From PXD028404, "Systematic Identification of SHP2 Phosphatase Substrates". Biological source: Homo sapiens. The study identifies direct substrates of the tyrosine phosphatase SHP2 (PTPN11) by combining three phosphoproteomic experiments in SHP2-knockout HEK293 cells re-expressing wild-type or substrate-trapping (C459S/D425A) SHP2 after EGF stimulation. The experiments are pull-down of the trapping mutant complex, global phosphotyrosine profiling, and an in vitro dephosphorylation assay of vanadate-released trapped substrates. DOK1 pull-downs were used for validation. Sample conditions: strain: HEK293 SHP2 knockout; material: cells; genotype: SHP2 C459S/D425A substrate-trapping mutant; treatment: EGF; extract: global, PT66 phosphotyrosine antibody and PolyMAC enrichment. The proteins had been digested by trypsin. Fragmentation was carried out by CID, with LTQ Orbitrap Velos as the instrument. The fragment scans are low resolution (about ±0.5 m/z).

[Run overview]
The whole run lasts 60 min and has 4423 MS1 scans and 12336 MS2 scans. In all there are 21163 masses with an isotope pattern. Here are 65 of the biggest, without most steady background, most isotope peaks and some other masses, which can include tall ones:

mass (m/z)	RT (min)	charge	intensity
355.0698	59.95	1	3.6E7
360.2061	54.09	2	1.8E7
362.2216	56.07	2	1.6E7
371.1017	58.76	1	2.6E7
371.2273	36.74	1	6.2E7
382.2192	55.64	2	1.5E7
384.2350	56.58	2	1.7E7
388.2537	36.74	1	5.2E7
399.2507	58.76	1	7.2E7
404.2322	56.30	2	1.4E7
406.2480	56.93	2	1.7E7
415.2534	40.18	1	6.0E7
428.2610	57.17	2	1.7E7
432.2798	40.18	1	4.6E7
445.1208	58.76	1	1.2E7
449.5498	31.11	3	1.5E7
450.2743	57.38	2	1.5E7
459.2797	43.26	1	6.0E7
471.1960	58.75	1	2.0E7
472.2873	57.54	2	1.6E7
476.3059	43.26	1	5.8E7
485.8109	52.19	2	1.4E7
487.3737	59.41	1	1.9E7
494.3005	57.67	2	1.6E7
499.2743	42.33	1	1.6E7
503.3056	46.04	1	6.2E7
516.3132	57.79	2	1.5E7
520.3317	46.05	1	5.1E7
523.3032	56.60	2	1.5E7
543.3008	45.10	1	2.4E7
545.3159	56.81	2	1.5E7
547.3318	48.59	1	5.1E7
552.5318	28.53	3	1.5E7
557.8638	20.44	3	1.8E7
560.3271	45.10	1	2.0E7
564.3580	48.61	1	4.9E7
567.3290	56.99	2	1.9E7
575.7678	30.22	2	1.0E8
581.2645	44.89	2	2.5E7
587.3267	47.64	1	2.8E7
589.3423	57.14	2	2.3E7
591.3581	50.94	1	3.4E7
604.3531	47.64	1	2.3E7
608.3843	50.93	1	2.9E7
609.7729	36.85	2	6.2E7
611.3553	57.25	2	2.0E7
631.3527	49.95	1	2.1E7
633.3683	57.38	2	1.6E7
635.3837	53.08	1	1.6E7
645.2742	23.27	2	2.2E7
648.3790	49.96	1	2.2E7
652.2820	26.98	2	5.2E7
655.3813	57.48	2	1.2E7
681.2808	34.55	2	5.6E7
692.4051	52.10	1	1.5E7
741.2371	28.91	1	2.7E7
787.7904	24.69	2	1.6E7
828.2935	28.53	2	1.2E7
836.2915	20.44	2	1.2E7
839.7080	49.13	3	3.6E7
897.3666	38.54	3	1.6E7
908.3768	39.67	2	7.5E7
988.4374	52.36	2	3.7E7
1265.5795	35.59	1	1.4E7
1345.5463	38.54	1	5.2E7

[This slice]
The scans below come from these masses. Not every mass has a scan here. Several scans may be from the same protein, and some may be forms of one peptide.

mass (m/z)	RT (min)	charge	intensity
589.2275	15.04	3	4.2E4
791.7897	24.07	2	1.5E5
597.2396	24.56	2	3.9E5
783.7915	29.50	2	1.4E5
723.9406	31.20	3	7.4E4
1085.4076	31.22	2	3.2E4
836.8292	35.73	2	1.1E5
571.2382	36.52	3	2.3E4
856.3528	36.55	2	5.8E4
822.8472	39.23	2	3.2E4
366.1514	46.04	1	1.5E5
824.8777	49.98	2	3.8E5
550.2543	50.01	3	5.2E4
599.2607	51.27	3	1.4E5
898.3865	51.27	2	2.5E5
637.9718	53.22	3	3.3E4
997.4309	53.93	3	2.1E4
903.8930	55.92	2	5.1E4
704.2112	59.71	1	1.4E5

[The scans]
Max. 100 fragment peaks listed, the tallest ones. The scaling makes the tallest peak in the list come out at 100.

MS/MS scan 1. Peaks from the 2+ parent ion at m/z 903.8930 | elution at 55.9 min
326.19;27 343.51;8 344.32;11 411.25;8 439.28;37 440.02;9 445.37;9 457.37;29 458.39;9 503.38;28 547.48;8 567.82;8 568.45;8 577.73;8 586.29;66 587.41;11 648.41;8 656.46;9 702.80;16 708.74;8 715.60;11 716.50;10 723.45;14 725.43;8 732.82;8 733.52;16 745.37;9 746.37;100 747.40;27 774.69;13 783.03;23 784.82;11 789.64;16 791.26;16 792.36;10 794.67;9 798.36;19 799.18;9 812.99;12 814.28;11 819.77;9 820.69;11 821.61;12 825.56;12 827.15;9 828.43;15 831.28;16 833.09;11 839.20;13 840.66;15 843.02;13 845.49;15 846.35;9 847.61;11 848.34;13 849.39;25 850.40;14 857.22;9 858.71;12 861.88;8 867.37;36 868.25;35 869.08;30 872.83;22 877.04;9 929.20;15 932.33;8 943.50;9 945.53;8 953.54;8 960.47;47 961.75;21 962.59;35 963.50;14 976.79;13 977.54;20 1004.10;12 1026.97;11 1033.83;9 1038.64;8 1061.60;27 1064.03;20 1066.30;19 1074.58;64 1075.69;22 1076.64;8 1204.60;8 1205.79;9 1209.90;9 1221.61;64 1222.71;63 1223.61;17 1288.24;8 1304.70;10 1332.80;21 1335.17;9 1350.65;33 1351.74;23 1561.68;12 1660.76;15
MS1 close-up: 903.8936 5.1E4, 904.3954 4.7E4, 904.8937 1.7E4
Matched peaks:
| m/z | ion |
|---|---|
| 326.19 | b(3)-H2O |
| 344.32 | b(3) |
| 439.28 | b(4)-H2O |
| 457.37 | b(4) |
| 458.39 | b(4) isotope |
| 503.38 | y(4) |
| 586.29 | b(5) |
| 587.41 | b(5) isotope |
| 732.82 | y(11)++ |
| 733.52 | b(6) |
| 746.37 | y(5) |
| 747.40 | y(5) isotope |
| 783.03 | y(12)++ |
| 828.43 | y(6)-NH3 |
| 845.49 | y(6) |
| 846.35 | y(6) isotope |
| 847.61 | y(13)++ or b(7) |
| 943.50 | y(7)-NH3 |
| 945.53 | b(8)-NH3 |
| 960.47 | y(7) |
| 962.59 | b(8) |
| 963.50 | b(8) isotope |
| 1061.60 | b(9) |
| 1074.58 | y(8) |
| 1075.69 | y(8) isotope |
| 1204.60 | y(9)-NH3 |
| 1221.61 | y(9) |
| 1304.70 | b(10) |
| 1350.65 | y(10) |
| 1351.74 | y(10) isotope |
| 1561.68 | b(12) |
| 1660.76 | b(13) |
Top candidate: [Acetyl]-AETLEFNDVY[Phospho]QEVK, probability 0.99

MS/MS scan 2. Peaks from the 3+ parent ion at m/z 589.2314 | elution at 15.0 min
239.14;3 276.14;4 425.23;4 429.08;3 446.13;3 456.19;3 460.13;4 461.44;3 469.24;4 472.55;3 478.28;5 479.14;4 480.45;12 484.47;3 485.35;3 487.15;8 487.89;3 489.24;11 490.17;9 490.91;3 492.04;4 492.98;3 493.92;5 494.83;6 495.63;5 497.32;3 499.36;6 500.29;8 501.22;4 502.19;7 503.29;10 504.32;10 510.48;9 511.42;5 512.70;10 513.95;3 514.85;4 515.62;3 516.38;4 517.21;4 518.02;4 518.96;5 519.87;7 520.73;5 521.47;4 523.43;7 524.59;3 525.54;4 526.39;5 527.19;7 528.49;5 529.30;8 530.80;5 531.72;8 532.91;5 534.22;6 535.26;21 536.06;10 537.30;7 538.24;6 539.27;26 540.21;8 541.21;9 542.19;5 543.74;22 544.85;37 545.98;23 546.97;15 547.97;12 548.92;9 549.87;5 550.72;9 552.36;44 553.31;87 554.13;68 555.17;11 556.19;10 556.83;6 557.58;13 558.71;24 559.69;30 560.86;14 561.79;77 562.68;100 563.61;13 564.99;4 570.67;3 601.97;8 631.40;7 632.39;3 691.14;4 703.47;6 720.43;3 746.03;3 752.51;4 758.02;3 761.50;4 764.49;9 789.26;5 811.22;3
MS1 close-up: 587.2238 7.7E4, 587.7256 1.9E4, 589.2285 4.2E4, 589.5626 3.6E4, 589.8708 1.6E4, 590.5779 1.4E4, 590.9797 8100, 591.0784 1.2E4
Matched peaks:
| m/z | ion |
|---|---|
| 239.14 | b(2) |
| 553.31 | y(9)++ |
| 764.49 | y(13)++ |
Top candidate: THSTHPDDEDSGPY[Phospho]K, probability 0.85; or none of these, probability 0.15

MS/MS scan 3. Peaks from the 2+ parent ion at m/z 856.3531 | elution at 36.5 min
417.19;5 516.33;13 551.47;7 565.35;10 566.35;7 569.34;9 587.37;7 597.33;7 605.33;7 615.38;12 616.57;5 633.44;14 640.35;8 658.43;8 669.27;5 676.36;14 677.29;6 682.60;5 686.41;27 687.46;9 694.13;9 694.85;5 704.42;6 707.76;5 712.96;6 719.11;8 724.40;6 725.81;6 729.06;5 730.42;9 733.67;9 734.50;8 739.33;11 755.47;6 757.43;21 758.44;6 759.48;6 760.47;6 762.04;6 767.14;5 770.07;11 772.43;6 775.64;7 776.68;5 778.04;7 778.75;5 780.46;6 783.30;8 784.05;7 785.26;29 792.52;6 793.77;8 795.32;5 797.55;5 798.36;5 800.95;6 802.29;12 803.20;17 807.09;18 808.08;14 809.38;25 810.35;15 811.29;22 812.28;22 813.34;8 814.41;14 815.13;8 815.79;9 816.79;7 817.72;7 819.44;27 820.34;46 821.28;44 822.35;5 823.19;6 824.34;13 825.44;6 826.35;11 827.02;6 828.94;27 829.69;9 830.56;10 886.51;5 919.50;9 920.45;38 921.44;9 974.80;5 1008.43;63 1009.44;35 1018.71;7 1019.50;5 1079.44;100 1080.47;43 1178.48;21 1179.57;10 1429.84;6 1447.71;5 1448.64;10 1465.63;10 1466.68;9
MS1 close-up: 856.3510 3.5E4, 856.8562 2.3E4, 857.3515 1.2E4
Matched peaks:
| m/z | ion |
|---|---|
| 516.33 | b(5)-H2O |
| 565.35 | y(3) |
| 605.33 | a(6) |
| 615.38 | b(6)-H2O |
| 616.57 | b(6)-H2O isotope |
| 633.44 | b(6) |
| 640.35 | y(10)++ |
| 676.36 | y(4)-H2O or a(7) |
| 686.41 | b(7)-H2O |
| 687.46 | b(7)-H2O isotope |
| 694.13 | y(4) |
| 704.42 | b(7) |
| 733.67 | y(12)++ |
| 757.43 | b(8)-H2O |
| 758.44 | b(8)-H2O isotope |
| 807.09 | y(13)++ |
| 809.38 | y(5) |
| 810.35 | y(5) isotope |
| 886.51 | b(9)-NH3 |
| 920.45 | y(6)-NH3 |
| 921.44 | y(6)-NH3 isotope |
| 1008.43 | y(7) |
| 1009.44 | y(7) isotope |
| 1079.44 | y(8) |
| 1080.47 | y(8) isotope |
| 1178.48 | y(9) |
| 1179.57 | y(9) isotope |
| 1447.71 | y(12)-H2O |
| 1448.64 | y(12)-NH3 |
| 1465.63 | y(12) |
| 1466.68 | y(12) isotope |
Top candidate: VM[Oxidation]EGTVAAQDEFY[Phospho]R, probability 0.99

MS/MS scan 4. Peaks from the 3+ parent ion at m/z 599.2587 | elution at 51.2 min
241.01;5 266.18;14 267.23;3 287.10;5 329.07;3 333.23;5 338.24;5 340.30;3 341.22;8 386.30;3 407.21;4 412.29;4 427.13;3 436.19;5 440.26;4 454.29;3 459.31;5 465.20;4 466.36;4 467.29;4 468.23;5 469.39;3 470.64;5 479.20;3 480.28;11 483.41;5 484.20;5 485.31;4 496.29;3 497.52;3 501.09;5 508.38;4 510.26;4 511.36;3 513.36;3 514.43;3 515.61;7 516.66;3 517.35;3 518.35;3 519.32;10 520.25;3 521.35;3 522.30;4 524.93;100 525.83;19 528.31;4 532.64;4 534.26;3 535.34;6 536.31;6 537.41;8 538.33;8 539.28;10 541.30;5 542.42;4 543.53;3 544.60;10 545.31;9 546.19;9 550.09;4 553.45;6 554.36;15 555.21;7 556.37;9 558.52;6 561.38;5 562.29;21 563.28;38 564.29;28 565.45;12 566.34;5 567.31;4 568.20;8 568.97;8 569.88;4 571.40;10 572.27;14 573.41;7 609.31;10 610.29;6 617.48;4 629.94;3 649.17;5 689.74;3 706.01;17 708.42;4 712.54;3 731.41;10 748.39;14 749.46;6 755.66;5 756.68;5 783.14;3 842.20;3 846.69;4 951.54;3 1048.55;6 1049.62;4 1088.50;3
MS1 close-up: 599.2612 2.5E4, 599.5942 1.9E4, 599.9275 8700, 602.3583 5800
Matched peaks:
| m/z | ion |
|---|---|
| 287.10 | b(3) |
| 333.23 | y(3) |
| 386.30 | b(4) |
| 480.28 | y(4) |
| 524.93 | y(8)++ |
| 544.60 | b(9)++ |
| 609.31 | y(5) |
| 706.01 | y(11)++ |
| 708.42 | y(6) |
| 748.39 | b(7) |
| 749.46 | b(7) isotope |
| 951.54 | y(7) |
| 1048.55 | y(8) |
| 1049.62 | y(8) isotope |
| 1088.50 | b(9) |
Top candidate: NGDVSQFPY[Phospho]VEFTGR, probability 0.99

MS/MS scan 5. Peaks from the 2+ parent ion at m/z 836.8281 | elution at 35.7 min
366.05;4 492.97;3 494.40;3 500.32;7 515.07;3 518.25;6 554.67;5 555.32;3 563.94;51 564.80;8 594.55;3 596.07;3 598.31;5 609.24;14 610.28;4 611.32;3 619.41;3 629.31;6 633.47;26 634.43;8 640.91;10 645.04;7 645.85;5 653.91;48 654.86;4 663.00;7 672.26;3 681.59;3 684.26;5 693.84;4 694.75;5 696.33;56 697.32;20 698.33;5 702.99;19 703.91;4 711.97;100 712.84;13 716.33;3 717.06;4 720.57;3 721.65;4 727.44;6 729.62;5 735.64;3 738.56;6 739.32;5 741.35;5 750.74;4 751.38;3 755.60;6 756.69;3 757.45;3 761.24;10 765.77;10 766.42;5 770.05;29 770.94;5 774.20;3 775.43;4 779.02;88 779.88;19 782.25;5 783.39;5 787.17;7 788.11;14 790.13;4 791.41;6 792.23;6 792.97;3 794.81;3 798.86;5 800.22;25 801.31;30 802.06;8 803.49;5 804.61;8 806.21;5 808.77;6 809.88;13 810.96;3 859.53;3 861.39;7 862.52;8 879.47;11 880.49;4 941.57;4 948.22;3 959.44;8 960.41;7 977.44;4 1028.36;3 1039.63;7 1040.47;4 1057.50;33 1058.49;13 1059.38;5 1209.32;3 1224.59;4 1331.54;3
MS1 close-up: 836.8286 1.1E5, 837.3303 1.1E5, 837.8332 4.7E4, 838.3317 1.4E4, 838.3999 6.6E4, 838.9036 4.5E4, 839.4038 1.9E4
Matched peaks:
| m/z | ion |
|---|---|
| 518.25 | b(5)-H3PO4 |
| 563.94 | y(10)-H3PO4++ |
| 609.24 | y(5) |
| 610.28 | y(5) isotope |
| 696.33 | y(6) |
| 697.32 | y(6) isotope |
| 702.99 | y(12)-H2O++ |
| 711.97 | y(12)++ |
| 716.33 | b(7)-H3PO4 |
| 761.24 | y(7)-H3PO4 |
| 788.11 | prec-H3PO4++ |
| 862.52 | y(8)-H3PO4 |
| 879.47 | b(8)-H3PO4 |
| 880.49 | b(8)-H3PO4 isotope |
| 977.44 | b(8) |
| 1057.50 | y(9) |
| 1058.49 | y(9) isotope |
| 1224.59 | y(10) |
| 1331.54 | b(12)-H3PO4 |
Top candidate: YSPTS[Phospho]PTYSPTS[Phospho]PK, probability 0.80; or YSPT[Phospho]SPTYSPTS[Phospho]PK, probability 0.05; or YSPTS[Phospho]PTYSPT[Phospho]SPK, probability 0.05
Localization is not certain.

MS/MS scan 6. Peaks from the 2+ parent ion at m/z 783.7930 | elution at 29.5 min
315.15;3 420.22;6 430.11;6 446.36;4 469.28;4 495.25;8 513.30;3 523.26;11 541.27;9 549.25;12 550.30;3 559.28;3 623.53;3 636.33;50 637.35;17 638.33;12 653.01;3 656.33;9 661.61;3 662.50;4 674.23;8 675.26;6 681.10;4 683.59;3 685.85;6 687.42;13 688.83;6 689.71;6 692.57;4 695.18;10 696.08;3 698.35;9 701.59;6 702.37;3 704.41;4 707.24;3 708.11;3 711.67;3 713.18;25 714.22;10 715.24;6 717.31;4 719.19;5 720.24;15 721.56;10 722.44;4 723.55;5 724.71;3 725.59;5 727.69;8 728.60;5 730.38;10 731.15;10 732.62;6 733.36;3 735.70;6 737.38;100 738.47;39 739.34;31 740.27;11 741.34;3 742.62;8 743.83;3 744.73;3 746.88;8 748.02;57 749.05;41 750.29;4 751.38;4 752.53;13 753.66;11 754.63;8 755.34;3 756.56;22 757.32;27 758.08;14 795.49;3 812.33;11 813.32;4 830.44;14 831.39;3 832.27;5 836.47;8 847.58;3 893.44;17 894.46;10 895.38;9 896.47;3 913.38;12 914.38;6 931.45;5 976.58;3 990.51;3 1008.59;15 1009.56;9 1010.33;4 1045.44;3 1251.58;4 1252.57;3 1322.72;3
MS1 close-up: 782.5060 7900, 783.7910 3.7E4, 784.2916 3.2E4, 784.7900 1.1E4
Matched peaks:
| m/z | ion |
|---|---|
| 420.22 | y(3) |
| 541.27 | b(4)-H2O |
| 549.25 | y(4) |
| 550.30 | y(4) isotope |
| 559.28 | b(4) |
| 636.33 | y(5) |
| 637.35 | y(5) isotope |
| 656.33 | b(5)-H2O |
| 674.23 | b(5) |
| 713.18 | b(6)-H2O |
| 714.22 | b(6)-H2O isotope |
| 737.38 | y(6) |
| 738.47 | y(6) isotope |
| 812.33 | b(7)-H2O |
| 813.32 | b(7)-H2O isotope |
| 830.44 | b(7) |
| 831.39 | b(7) isotope |
| 836.47 | y(7) |
| 893.44 | y(8) |
| 894.46 | y(8) isotope |
| 913.38 | b(8)-H2O |
| 914.38 | b(8)-H2O isotope |
| 931.45 | b(8) |
| 990.51 | y(9)-H2O |
| 1008.59 | y(9) |
| 1009.56 | y(9) isotope |
| 1251.58 | y(10) |
| 1252.57 | y(10) isotope |
Top candidate: EDAY[Phospho]DGVTSENMR, probability 0.99

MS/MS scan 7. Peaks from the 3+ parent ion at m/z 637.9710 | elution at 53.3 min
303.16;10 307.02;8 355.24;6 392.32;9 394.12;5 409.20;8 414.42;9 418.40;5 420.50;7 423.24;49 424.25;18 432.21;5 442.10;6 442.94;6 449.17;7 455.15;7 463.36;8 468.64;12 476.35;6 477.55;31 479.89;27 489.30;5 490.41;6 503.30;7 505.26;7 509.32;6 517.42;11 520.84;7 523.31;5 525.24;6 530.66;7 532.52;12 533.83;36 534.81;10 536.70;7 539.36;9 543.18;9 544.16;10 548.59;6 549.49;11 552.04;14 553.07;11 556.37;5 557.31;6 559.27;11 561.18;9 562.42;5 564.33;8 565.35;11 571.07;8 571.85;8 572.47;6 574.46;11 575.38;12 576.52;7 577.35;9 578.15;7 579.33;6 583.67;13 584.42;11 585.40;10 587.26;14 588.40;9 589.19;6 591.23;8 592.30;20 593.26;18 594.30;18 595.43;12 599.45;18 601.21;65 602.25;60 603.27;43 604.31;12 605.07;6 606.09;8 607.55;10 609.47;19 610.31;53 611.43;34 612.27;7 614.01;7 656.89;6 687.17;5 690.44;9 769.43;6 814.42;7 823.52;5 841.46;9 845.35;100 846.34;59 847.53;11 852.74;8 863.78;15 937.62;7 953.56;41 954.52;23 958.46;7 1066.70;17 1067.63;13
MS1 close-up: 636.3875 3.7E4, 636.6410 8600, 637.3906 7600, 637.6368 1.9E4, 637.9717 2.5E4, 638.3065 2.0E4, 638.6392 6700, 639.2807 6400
Matched peaks:
| m/z | ion |
|---|---|
| 303.16 | y(2) |
| 423.24 | y(6)++ |
| 477.55 | b(9)++ |
| 479.89 | y(7)++ |
| 505.26 | y(4) |
| 533.83 | b(10)++ |
| 557.31 | b(5) |
| 769.43 | b(7) |
| 845.35 | y(6) |
| 846.34 | y(6) isotope |
| 863.78 | y(14)++ |
| 953.56 | b(9) |
| 954.52 | b(9) isotope |
| 958.46 | y(7) |
| 1066.70 | b(10) |
| 1067.63 | b(10) isotope |
Top candidate: GQENQLVALIPY[Phospho]SDQR via the M+1 peak, probability 0.80; or none of these, probability 0.20

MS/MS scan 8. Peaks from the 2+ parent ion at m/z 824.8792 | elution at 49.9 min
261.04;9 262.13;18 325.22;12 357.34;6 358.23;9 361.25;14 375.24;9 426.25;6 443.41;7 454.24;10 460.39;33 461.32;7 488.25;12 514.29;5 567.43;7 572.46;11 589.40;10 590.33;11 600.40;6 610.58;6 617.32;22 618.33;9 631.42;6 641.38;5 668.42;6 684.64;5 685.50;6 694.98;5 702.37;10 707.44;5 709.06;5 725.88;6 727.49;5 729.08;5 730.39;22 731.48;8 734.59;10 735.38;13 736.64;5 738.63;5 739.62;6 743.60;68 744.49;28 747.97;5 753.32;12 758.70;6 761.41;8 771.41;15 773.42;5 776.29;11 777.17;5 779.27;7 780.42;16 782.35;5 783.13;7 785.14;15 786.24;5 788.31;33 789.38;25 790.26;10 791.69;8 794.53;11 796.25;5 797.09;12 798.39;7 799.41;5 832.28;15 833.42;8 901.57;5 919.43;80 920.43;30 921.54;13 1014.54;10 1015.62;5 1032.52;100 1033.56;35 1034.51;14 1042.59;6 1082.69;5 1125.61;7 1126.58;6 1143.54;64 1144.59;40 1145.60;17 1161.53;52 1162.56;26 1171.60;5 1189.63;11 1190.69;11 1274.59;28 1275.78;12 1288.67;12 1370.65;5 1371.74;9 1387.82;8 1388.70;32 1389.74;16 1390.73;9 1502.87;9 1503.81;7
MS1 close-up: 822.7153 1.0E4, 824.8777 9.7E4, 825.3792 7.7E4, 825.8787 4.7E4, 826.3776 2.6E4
Matched peaks:
| m/z | ion |
|---|---|
| 261.04 | b(2) |
| 262.13 | y(2) |
| 358.23 | b(3)-NH3 |
| 361.25 | y(3) |
| 375.24 | b(3) |
| 460.39 | y(4) or y(7)++ |
| 488.25 | b(4) |
| 572.46 | y(9)-H2O++ or y(5)-NH3 |
| 589.40 | y(5) |
| 600.40 | b(5)-NH3 |
| 617.32 | b(5) |
| 618.33 | b(5) isotope |
| 694.98 | y(11)++ |
| 702.37 | a(6) |
| 730.39 | b(6) |
| 731.48 | b(6) isotope |
| 743.60 | y(12)++ |
| 832.28 | y(6) |
| 833.42 | y(6) isotope |
| 919.43 | y(7) |
| 920.43 | y(7) isotope |
| 1032.52 | y(8) |
| 1033.56 | y(8) isotope |
| 1042.59 | b(8)-H2O |
| 1161.53 | y(9) |
| 1162.56 | y(9) isotope |
| 1171.60 | b(9)-H2O |
| 1189.63 | b(9) |
| 1274.59 | y(10) |
| 1275.78 | y(10) isotope |
| 1288.67 | b(10) |
| 1388.70 | y(11) |
| 1389.74 | y(11) isotope |
Top candidate: YPNIELSY[Phospho]EVVDK, probability 0.99

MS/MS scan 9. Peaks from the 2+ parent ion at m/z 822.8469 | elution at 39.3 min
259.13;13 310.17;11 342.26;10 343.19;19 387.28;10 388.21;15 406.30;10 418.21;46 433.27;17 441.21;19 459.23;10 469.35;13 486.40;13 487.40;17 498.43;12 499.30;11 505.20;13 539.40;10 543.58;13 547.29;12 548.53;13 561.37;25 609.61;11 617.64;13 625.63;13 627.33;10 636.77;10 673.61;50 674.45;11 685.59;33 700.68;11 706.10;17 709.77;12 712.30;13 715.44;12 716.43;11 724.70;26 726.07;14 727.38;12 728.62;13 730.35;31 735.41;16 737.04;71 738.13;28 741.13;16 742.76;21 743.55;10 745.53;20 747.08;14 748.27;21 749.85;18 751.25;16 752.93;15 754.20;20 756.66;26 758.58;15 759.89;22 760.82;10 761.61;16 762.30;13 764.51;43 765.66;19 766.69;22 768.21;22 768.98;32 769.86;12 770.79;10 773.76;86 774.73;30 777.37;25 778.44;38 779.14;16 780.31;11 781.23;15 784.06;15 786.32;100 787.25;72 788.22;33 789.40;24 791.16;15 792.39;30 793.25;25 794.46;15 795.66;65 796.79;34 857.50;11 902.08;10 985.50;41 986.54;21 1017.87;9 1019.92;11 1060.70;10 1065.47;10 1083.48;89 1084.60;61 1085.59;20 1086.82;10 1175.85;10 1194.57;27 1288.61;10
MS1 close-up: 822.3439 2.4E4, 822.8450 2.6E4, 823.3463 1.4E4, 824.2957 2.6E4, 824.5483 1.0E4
Matched peaks:
| m/z | ion |
|---|---|
| 310.17 | y(2)-H2O |
| 343.19 | y(3)-H3PO4 |
| 433.27 | b(4) |
| 441.21 | y(3) |
| 561.37 | b(5) |
| 685.59 | y(5) |
| 773.76 | prec-H3PO4++ |
| 857.50 | y(7) |
| 985.50 | y(9)-H3PO4 |
| 1083.48 | y(9) |
| 1084.60 | y(9) isotope |
Top candidate: FGVEQPEGDEDLT[Phospho]K via the M+1 peak, probability 0.50; or none of these, probability 0.50

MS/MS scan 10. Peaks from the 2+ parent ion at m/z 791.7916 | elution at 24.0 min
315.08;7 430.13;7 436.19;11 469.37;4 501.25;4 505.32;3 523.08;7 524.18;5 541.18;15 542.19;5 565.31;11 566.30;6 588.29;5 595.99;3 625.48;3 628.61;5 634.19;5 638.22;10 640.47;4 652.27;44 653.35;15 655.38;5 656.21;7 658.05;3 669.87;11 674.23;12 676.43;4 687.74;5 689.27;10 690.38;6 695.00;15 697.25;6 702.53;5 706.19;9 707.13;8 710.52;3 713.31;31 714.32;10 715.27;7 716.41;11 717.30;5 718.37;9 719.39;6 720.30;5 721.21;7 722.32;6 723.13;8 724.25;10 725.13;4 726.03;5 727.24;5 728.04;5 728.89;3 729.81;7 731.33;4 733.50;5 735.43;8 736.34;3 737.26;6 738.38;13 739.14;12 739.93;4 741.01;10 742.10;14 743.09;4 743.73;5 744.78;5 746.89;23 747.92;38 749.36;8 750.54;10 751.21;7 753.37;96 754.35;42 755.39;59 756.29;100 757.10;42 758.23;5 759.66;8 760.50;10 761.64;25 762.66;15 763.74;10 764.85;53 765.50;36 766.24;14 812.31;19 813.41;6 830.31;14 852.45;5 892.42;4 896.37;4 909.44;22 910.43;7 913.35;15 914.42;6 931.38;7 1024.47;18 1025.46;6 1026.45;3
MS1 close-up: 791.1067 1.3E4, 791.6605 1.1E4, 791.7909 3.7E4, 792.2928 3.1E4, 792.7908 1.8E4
Compared with scan 6, this peptide measures about 16.00 Da heavier. Recurring here: scan 6's b(5), b(7) and b(8). Shifted by that mass: scan 6's y(3) to 436.19, y(4) to 565.31, y(5) to 652.27, y(6) to 753.37, y(7) to 852.45.
Matched peaks:
| m/z | ion |
|---|---|
| 436.19 | y(3) |
| 541.18 | b(4)-H2O |
| 565.31 | y(4) |
| 652.27 | y(5) |
| 653.35 | y(5) isotope |
| 656.21 | b(5)-H2O |
| 669.87 | y(11)++ |
| 674.23 | b(5) |
| 713.31 | b(6)-H2O |
| 714.32 | b(6)-H2O isotope |
| 731.33 | b(6) |
| 753.37 | y(6) |
| 754.35 | y(6) isotope |
| 812.31 | b(7)-H2O |
| 813.41 | b(7)-H2O isotope |
| 830.31 | b(7) |
| 852.45 | y(7) |
| 892.42 | y(8)-NH3 |
| 909.44 | y(8) |
| 910.43 | y(8) isotope |
| 913.35 | b(8)-H2O |
| 914.42 | b(8)-H2O isotope |
| 931.38 | b(8) |
| 1024.47 | y(9) |
| 1025.46 | y(9) isotope |
Top candidate: EDAY[Phospho]DGVTSENM[Oxidation]R, probability 0.99

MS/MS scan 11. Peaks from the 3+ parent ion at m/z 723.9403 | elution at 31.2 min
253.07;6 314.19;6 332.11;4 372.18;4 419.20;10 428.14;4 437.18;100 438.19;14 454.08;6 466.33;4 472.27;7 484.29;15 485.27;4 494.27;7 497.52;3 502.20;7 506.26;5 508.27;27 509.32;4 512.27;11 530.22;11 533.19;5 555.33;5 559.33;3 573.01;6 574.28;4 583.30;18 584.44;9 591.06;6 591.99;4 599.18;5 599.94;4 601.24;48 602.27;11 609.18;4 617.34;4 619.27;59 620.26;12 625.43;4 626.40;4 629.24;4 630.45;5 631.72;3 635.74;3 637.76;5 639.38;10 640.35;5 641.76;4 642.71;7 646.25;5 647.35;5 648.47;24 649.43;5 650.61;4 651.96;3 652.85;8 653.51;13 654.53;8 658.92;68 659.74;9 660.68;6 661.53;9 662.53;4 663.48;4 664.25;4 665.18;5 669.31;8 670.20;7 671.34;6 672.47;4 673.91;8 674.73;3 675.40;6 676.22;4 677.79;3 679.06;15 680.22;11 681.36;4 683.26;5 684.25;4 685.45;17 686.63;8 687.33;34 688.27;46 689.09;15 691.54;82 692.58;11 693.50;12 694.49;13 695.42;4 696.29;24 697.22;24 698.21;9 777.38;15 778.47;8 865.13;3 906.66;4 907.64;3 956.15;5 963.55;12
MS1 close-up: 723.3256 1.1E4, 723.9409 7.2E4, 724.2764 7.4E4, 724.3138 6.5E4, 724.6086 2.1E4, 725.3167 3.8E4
Matched peaks:
| m/z | ion |
|---|---|
| 555.33 | b(10)-H3PO4++ |
| 574.28 | b(5) |
| 601.24 | y(11)++ |
| 648.47 | y(6) or b(12)-H3PO4++ |
| 658.92 | y(12)++ |
| 669.31 | b(6)-H2O |
| 687.33 | b(6) |
| 688.27 | b(12)-H2O++ |
| 691.54 | prec-H3PO4+++ |
| 693.50 | y(13)-H3PO4++ |
| 697.22 | b(12)++ |
| 777.38 | y(7) |
| 778.47 | y(7) isotope |
| 963.55 | y(9) or b(18)-H3PO4++ |
Top candidate: KDSNELS[Phospho]DS[Phospho]AGEEDSADLK, probability 0.95

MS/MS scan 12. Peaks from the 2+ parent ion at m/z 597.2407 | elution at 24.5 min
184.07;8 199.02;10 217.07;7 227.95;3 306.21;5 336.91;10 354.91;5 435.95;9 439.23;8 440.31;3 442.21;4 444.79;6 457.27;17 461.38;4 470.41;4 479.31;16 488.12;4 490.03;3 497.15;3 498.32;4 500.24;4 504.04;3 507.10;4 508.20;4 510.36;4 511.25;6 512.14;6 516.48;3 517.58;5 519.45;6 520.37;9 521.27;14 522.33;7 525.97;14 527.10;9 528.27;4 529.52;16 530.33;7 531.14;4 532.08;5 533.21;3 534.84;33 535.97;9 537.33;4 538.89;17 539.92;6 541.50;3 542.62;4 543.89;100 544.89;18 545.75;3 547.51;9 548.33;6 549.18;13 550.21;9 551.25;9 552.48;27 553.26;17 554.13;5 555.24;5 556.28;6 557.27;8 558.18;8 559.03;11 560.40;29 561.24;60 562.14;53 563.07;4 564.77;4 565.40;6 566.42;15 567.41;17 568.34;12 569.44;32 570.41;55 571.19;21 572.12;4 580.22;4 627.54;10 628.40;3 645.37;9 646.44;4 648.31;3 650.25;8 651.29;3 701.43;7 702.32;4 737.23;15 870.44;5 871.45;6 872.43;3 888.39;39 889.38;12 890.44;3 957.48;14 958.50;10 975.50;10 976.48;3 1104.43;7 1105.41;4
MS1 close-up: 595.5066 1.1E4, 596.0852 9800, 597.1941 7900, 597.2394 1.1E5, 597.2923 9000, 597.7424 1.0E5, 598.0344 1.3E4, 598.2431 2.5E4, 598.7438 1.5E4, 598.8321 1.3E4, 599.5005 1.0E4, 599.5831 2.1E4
Matched peaks:
| m/z | ion |
|---|---|
| 306.21 | y(3) |
| 439.23 | b(4)-H2O |
| 457.27 | b(4) |
| 549.18 | y(4) |
| 645.37 | b(6) |
| 646.44 | b(6) isotope |
| 650.25 | y(5) |
| 651.29 | y(5) isotope |
| 737.23 | y(6) |
| 870.44 | b(7)-H2O |
| 888.39 | b(7) |
| 889.38 | b(7) isotope |
| 957.48 | b(8)-H2O |
| 958.50 | b(8)-H2O isotope |
| 975.50 | b(8) |
| 976.48 | b(8) isotope |
| 1104.43 | b(9) |
| 1105.41 | b(9) isotope |
Top candidate: LNTQSTY[Phospho]SEA, probability 0.99

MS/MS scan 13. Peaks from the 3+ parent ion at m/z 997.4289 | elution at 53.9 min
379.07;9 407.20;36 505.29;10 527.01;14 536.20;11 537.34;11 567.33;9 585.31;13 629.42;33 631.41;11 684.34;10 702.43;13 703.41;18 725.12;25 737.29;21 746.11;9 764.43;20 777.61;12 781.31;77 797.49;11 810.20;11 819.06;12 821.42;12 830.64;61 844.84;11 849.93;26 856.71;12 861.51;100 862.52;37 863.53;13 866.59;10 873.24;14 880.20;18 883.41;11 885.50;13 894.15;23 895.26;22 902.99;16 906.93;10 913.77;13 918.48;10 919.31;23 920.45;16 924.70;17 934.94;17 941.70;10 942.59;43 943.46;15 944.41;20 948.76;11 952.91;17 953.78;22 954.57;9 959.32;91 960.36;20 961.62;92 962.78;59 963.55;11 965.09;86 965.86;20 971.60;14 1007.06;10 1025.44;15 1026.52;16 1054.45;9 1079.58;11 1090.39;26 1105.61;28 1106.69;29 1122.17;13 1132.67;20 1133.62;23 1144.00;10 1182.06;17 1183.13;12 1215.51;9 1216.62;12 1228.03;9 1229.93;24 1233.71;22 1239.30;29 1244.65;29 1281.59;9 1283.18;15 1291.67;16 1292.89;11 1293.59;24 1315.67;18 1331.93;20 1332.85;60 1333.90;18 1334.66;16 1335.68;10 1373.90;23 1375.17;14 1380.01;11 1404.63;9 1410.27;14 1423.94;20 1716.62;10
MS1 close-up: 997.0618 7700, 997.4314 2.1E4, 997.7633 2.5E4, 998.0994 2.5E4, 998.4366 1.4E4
Matched peaks:
| m/z | ion |
|---|---|
| 407.20 | y(3) |
| 629.42 | b(6) |
| 702.43 | b(13)++ |
| 764.43 | y(6) |
| 781.31 | y(14)-H3PO4++ |
| 861.51 | y(7) |
| 862.52 | y(7) isotope |
| 959.32 | b(18)-H3PO4++ |
| 965.09 | prec-H3PO4+++ |
| 1025.44 | y(17)++ |
| 1105.61 | y(9) |
| 1215.51 | b(11)-H2O |
| 1216.62 | b(11)-NH3 or y(10)-H2O |
| 1228.03 | b(22)++ |
| 1233.71 | b(11) |
| 1239.30 | y(21)++ |
| 1291.67 | y(11) |
| 1315.67 | b(12)-NH3 |
| 1331.93 | y(23)++ |
| 1332.85 | b(12) |
| 1333.90 | b(12) isotope |
Top candidate: NLTANDPSQEYVAS[Phospho]EGEEDPEVEFLK, probability 0.95

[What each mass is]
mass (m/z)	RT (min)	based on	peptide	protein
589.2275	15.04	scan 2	THSTHPDDEDSGPY[Phospho]K	POLR2A
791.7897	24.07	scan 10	EDAY[Phospho]DGVTSENM[Oxidation]R	TMEM106B
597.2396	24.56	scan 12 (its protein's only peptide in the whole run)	LNTQSTY[Phospho]SEA	NRP1 (rests on one peptide)
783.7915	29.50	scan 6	EDAY[Phospho]DGVTSENMR	TMEM106B
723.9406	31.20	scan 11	KDSNELS[Phospho]DS[Phospho]AGEEDSADLK	MORC2
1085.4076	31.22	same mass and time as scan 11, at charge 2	KDSNELS[Phospho]DS[Phospho]AGEEDSADLK	MORC2
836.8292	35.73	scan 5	YSPTS[Phospho]PTYSPTS[Phospho]PK (site uncertain)	POLR2A
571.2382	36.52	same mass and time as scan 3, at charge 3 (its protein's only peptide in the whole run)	VM[Oxidation]EGTVAAQDEFY[Phospho]R	CSK (rests on one peptide)
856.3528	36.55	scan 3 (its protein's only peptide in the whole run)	VM[Oxidation]EGTVAAQDEFY[Phospho]R	CSK (rests on one peptide)
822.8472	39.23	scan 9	FGVEQPEGDEDLT[Phospho]K via the M+1 peak (uncertain)	POLR2A, if the peptide is right
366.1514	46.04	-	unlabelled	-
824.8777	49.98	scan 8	YPNIELSY[Phospho]EVVDK	SNRNP200
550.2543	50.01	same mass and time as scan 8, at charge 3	YPNIELSY[Phospho]EVVDK	SNRNP200
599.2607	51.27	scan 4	NGDVSQFPY[Phospho]VEFTGR	TMEM106B
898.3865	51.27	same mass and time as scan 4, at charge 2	NGDVSQFPY[Phospho]VEFTGR	TMEM106B
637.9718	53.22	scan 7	GQENQLVALIPY[Phospho]SDQR via the M+1 peak (uncertain)	TMEM106B, if the peptide is right
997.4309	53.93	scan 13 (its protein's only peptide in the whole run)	NLTANDPSQEYVAS[Phospho]EGEEDPEVEFLK	CIR1 (rests on one peptide)
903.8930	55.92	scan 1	[Acetyl]-AETLEFNDVY[Phospho]QEVK	SSRP1
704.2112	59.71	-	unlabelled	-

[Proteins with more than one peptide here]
- Scans 2 and 5: 2 peptides of DNA-directed RNA polymerase II subunit RPB1 (POLR2A, P24928). These scans cover residues 605-619 and 1909-1922 of its 1970 residues. Scan 9 may belong here too.
- Scans 4, 6 and 10: 2 peptides of Transmembrane protein 106B (TMEM106B, Q9NUM4). These scans cover residues 15-27 and 42-56 of its 274 residues. Scan 7 may belong here too.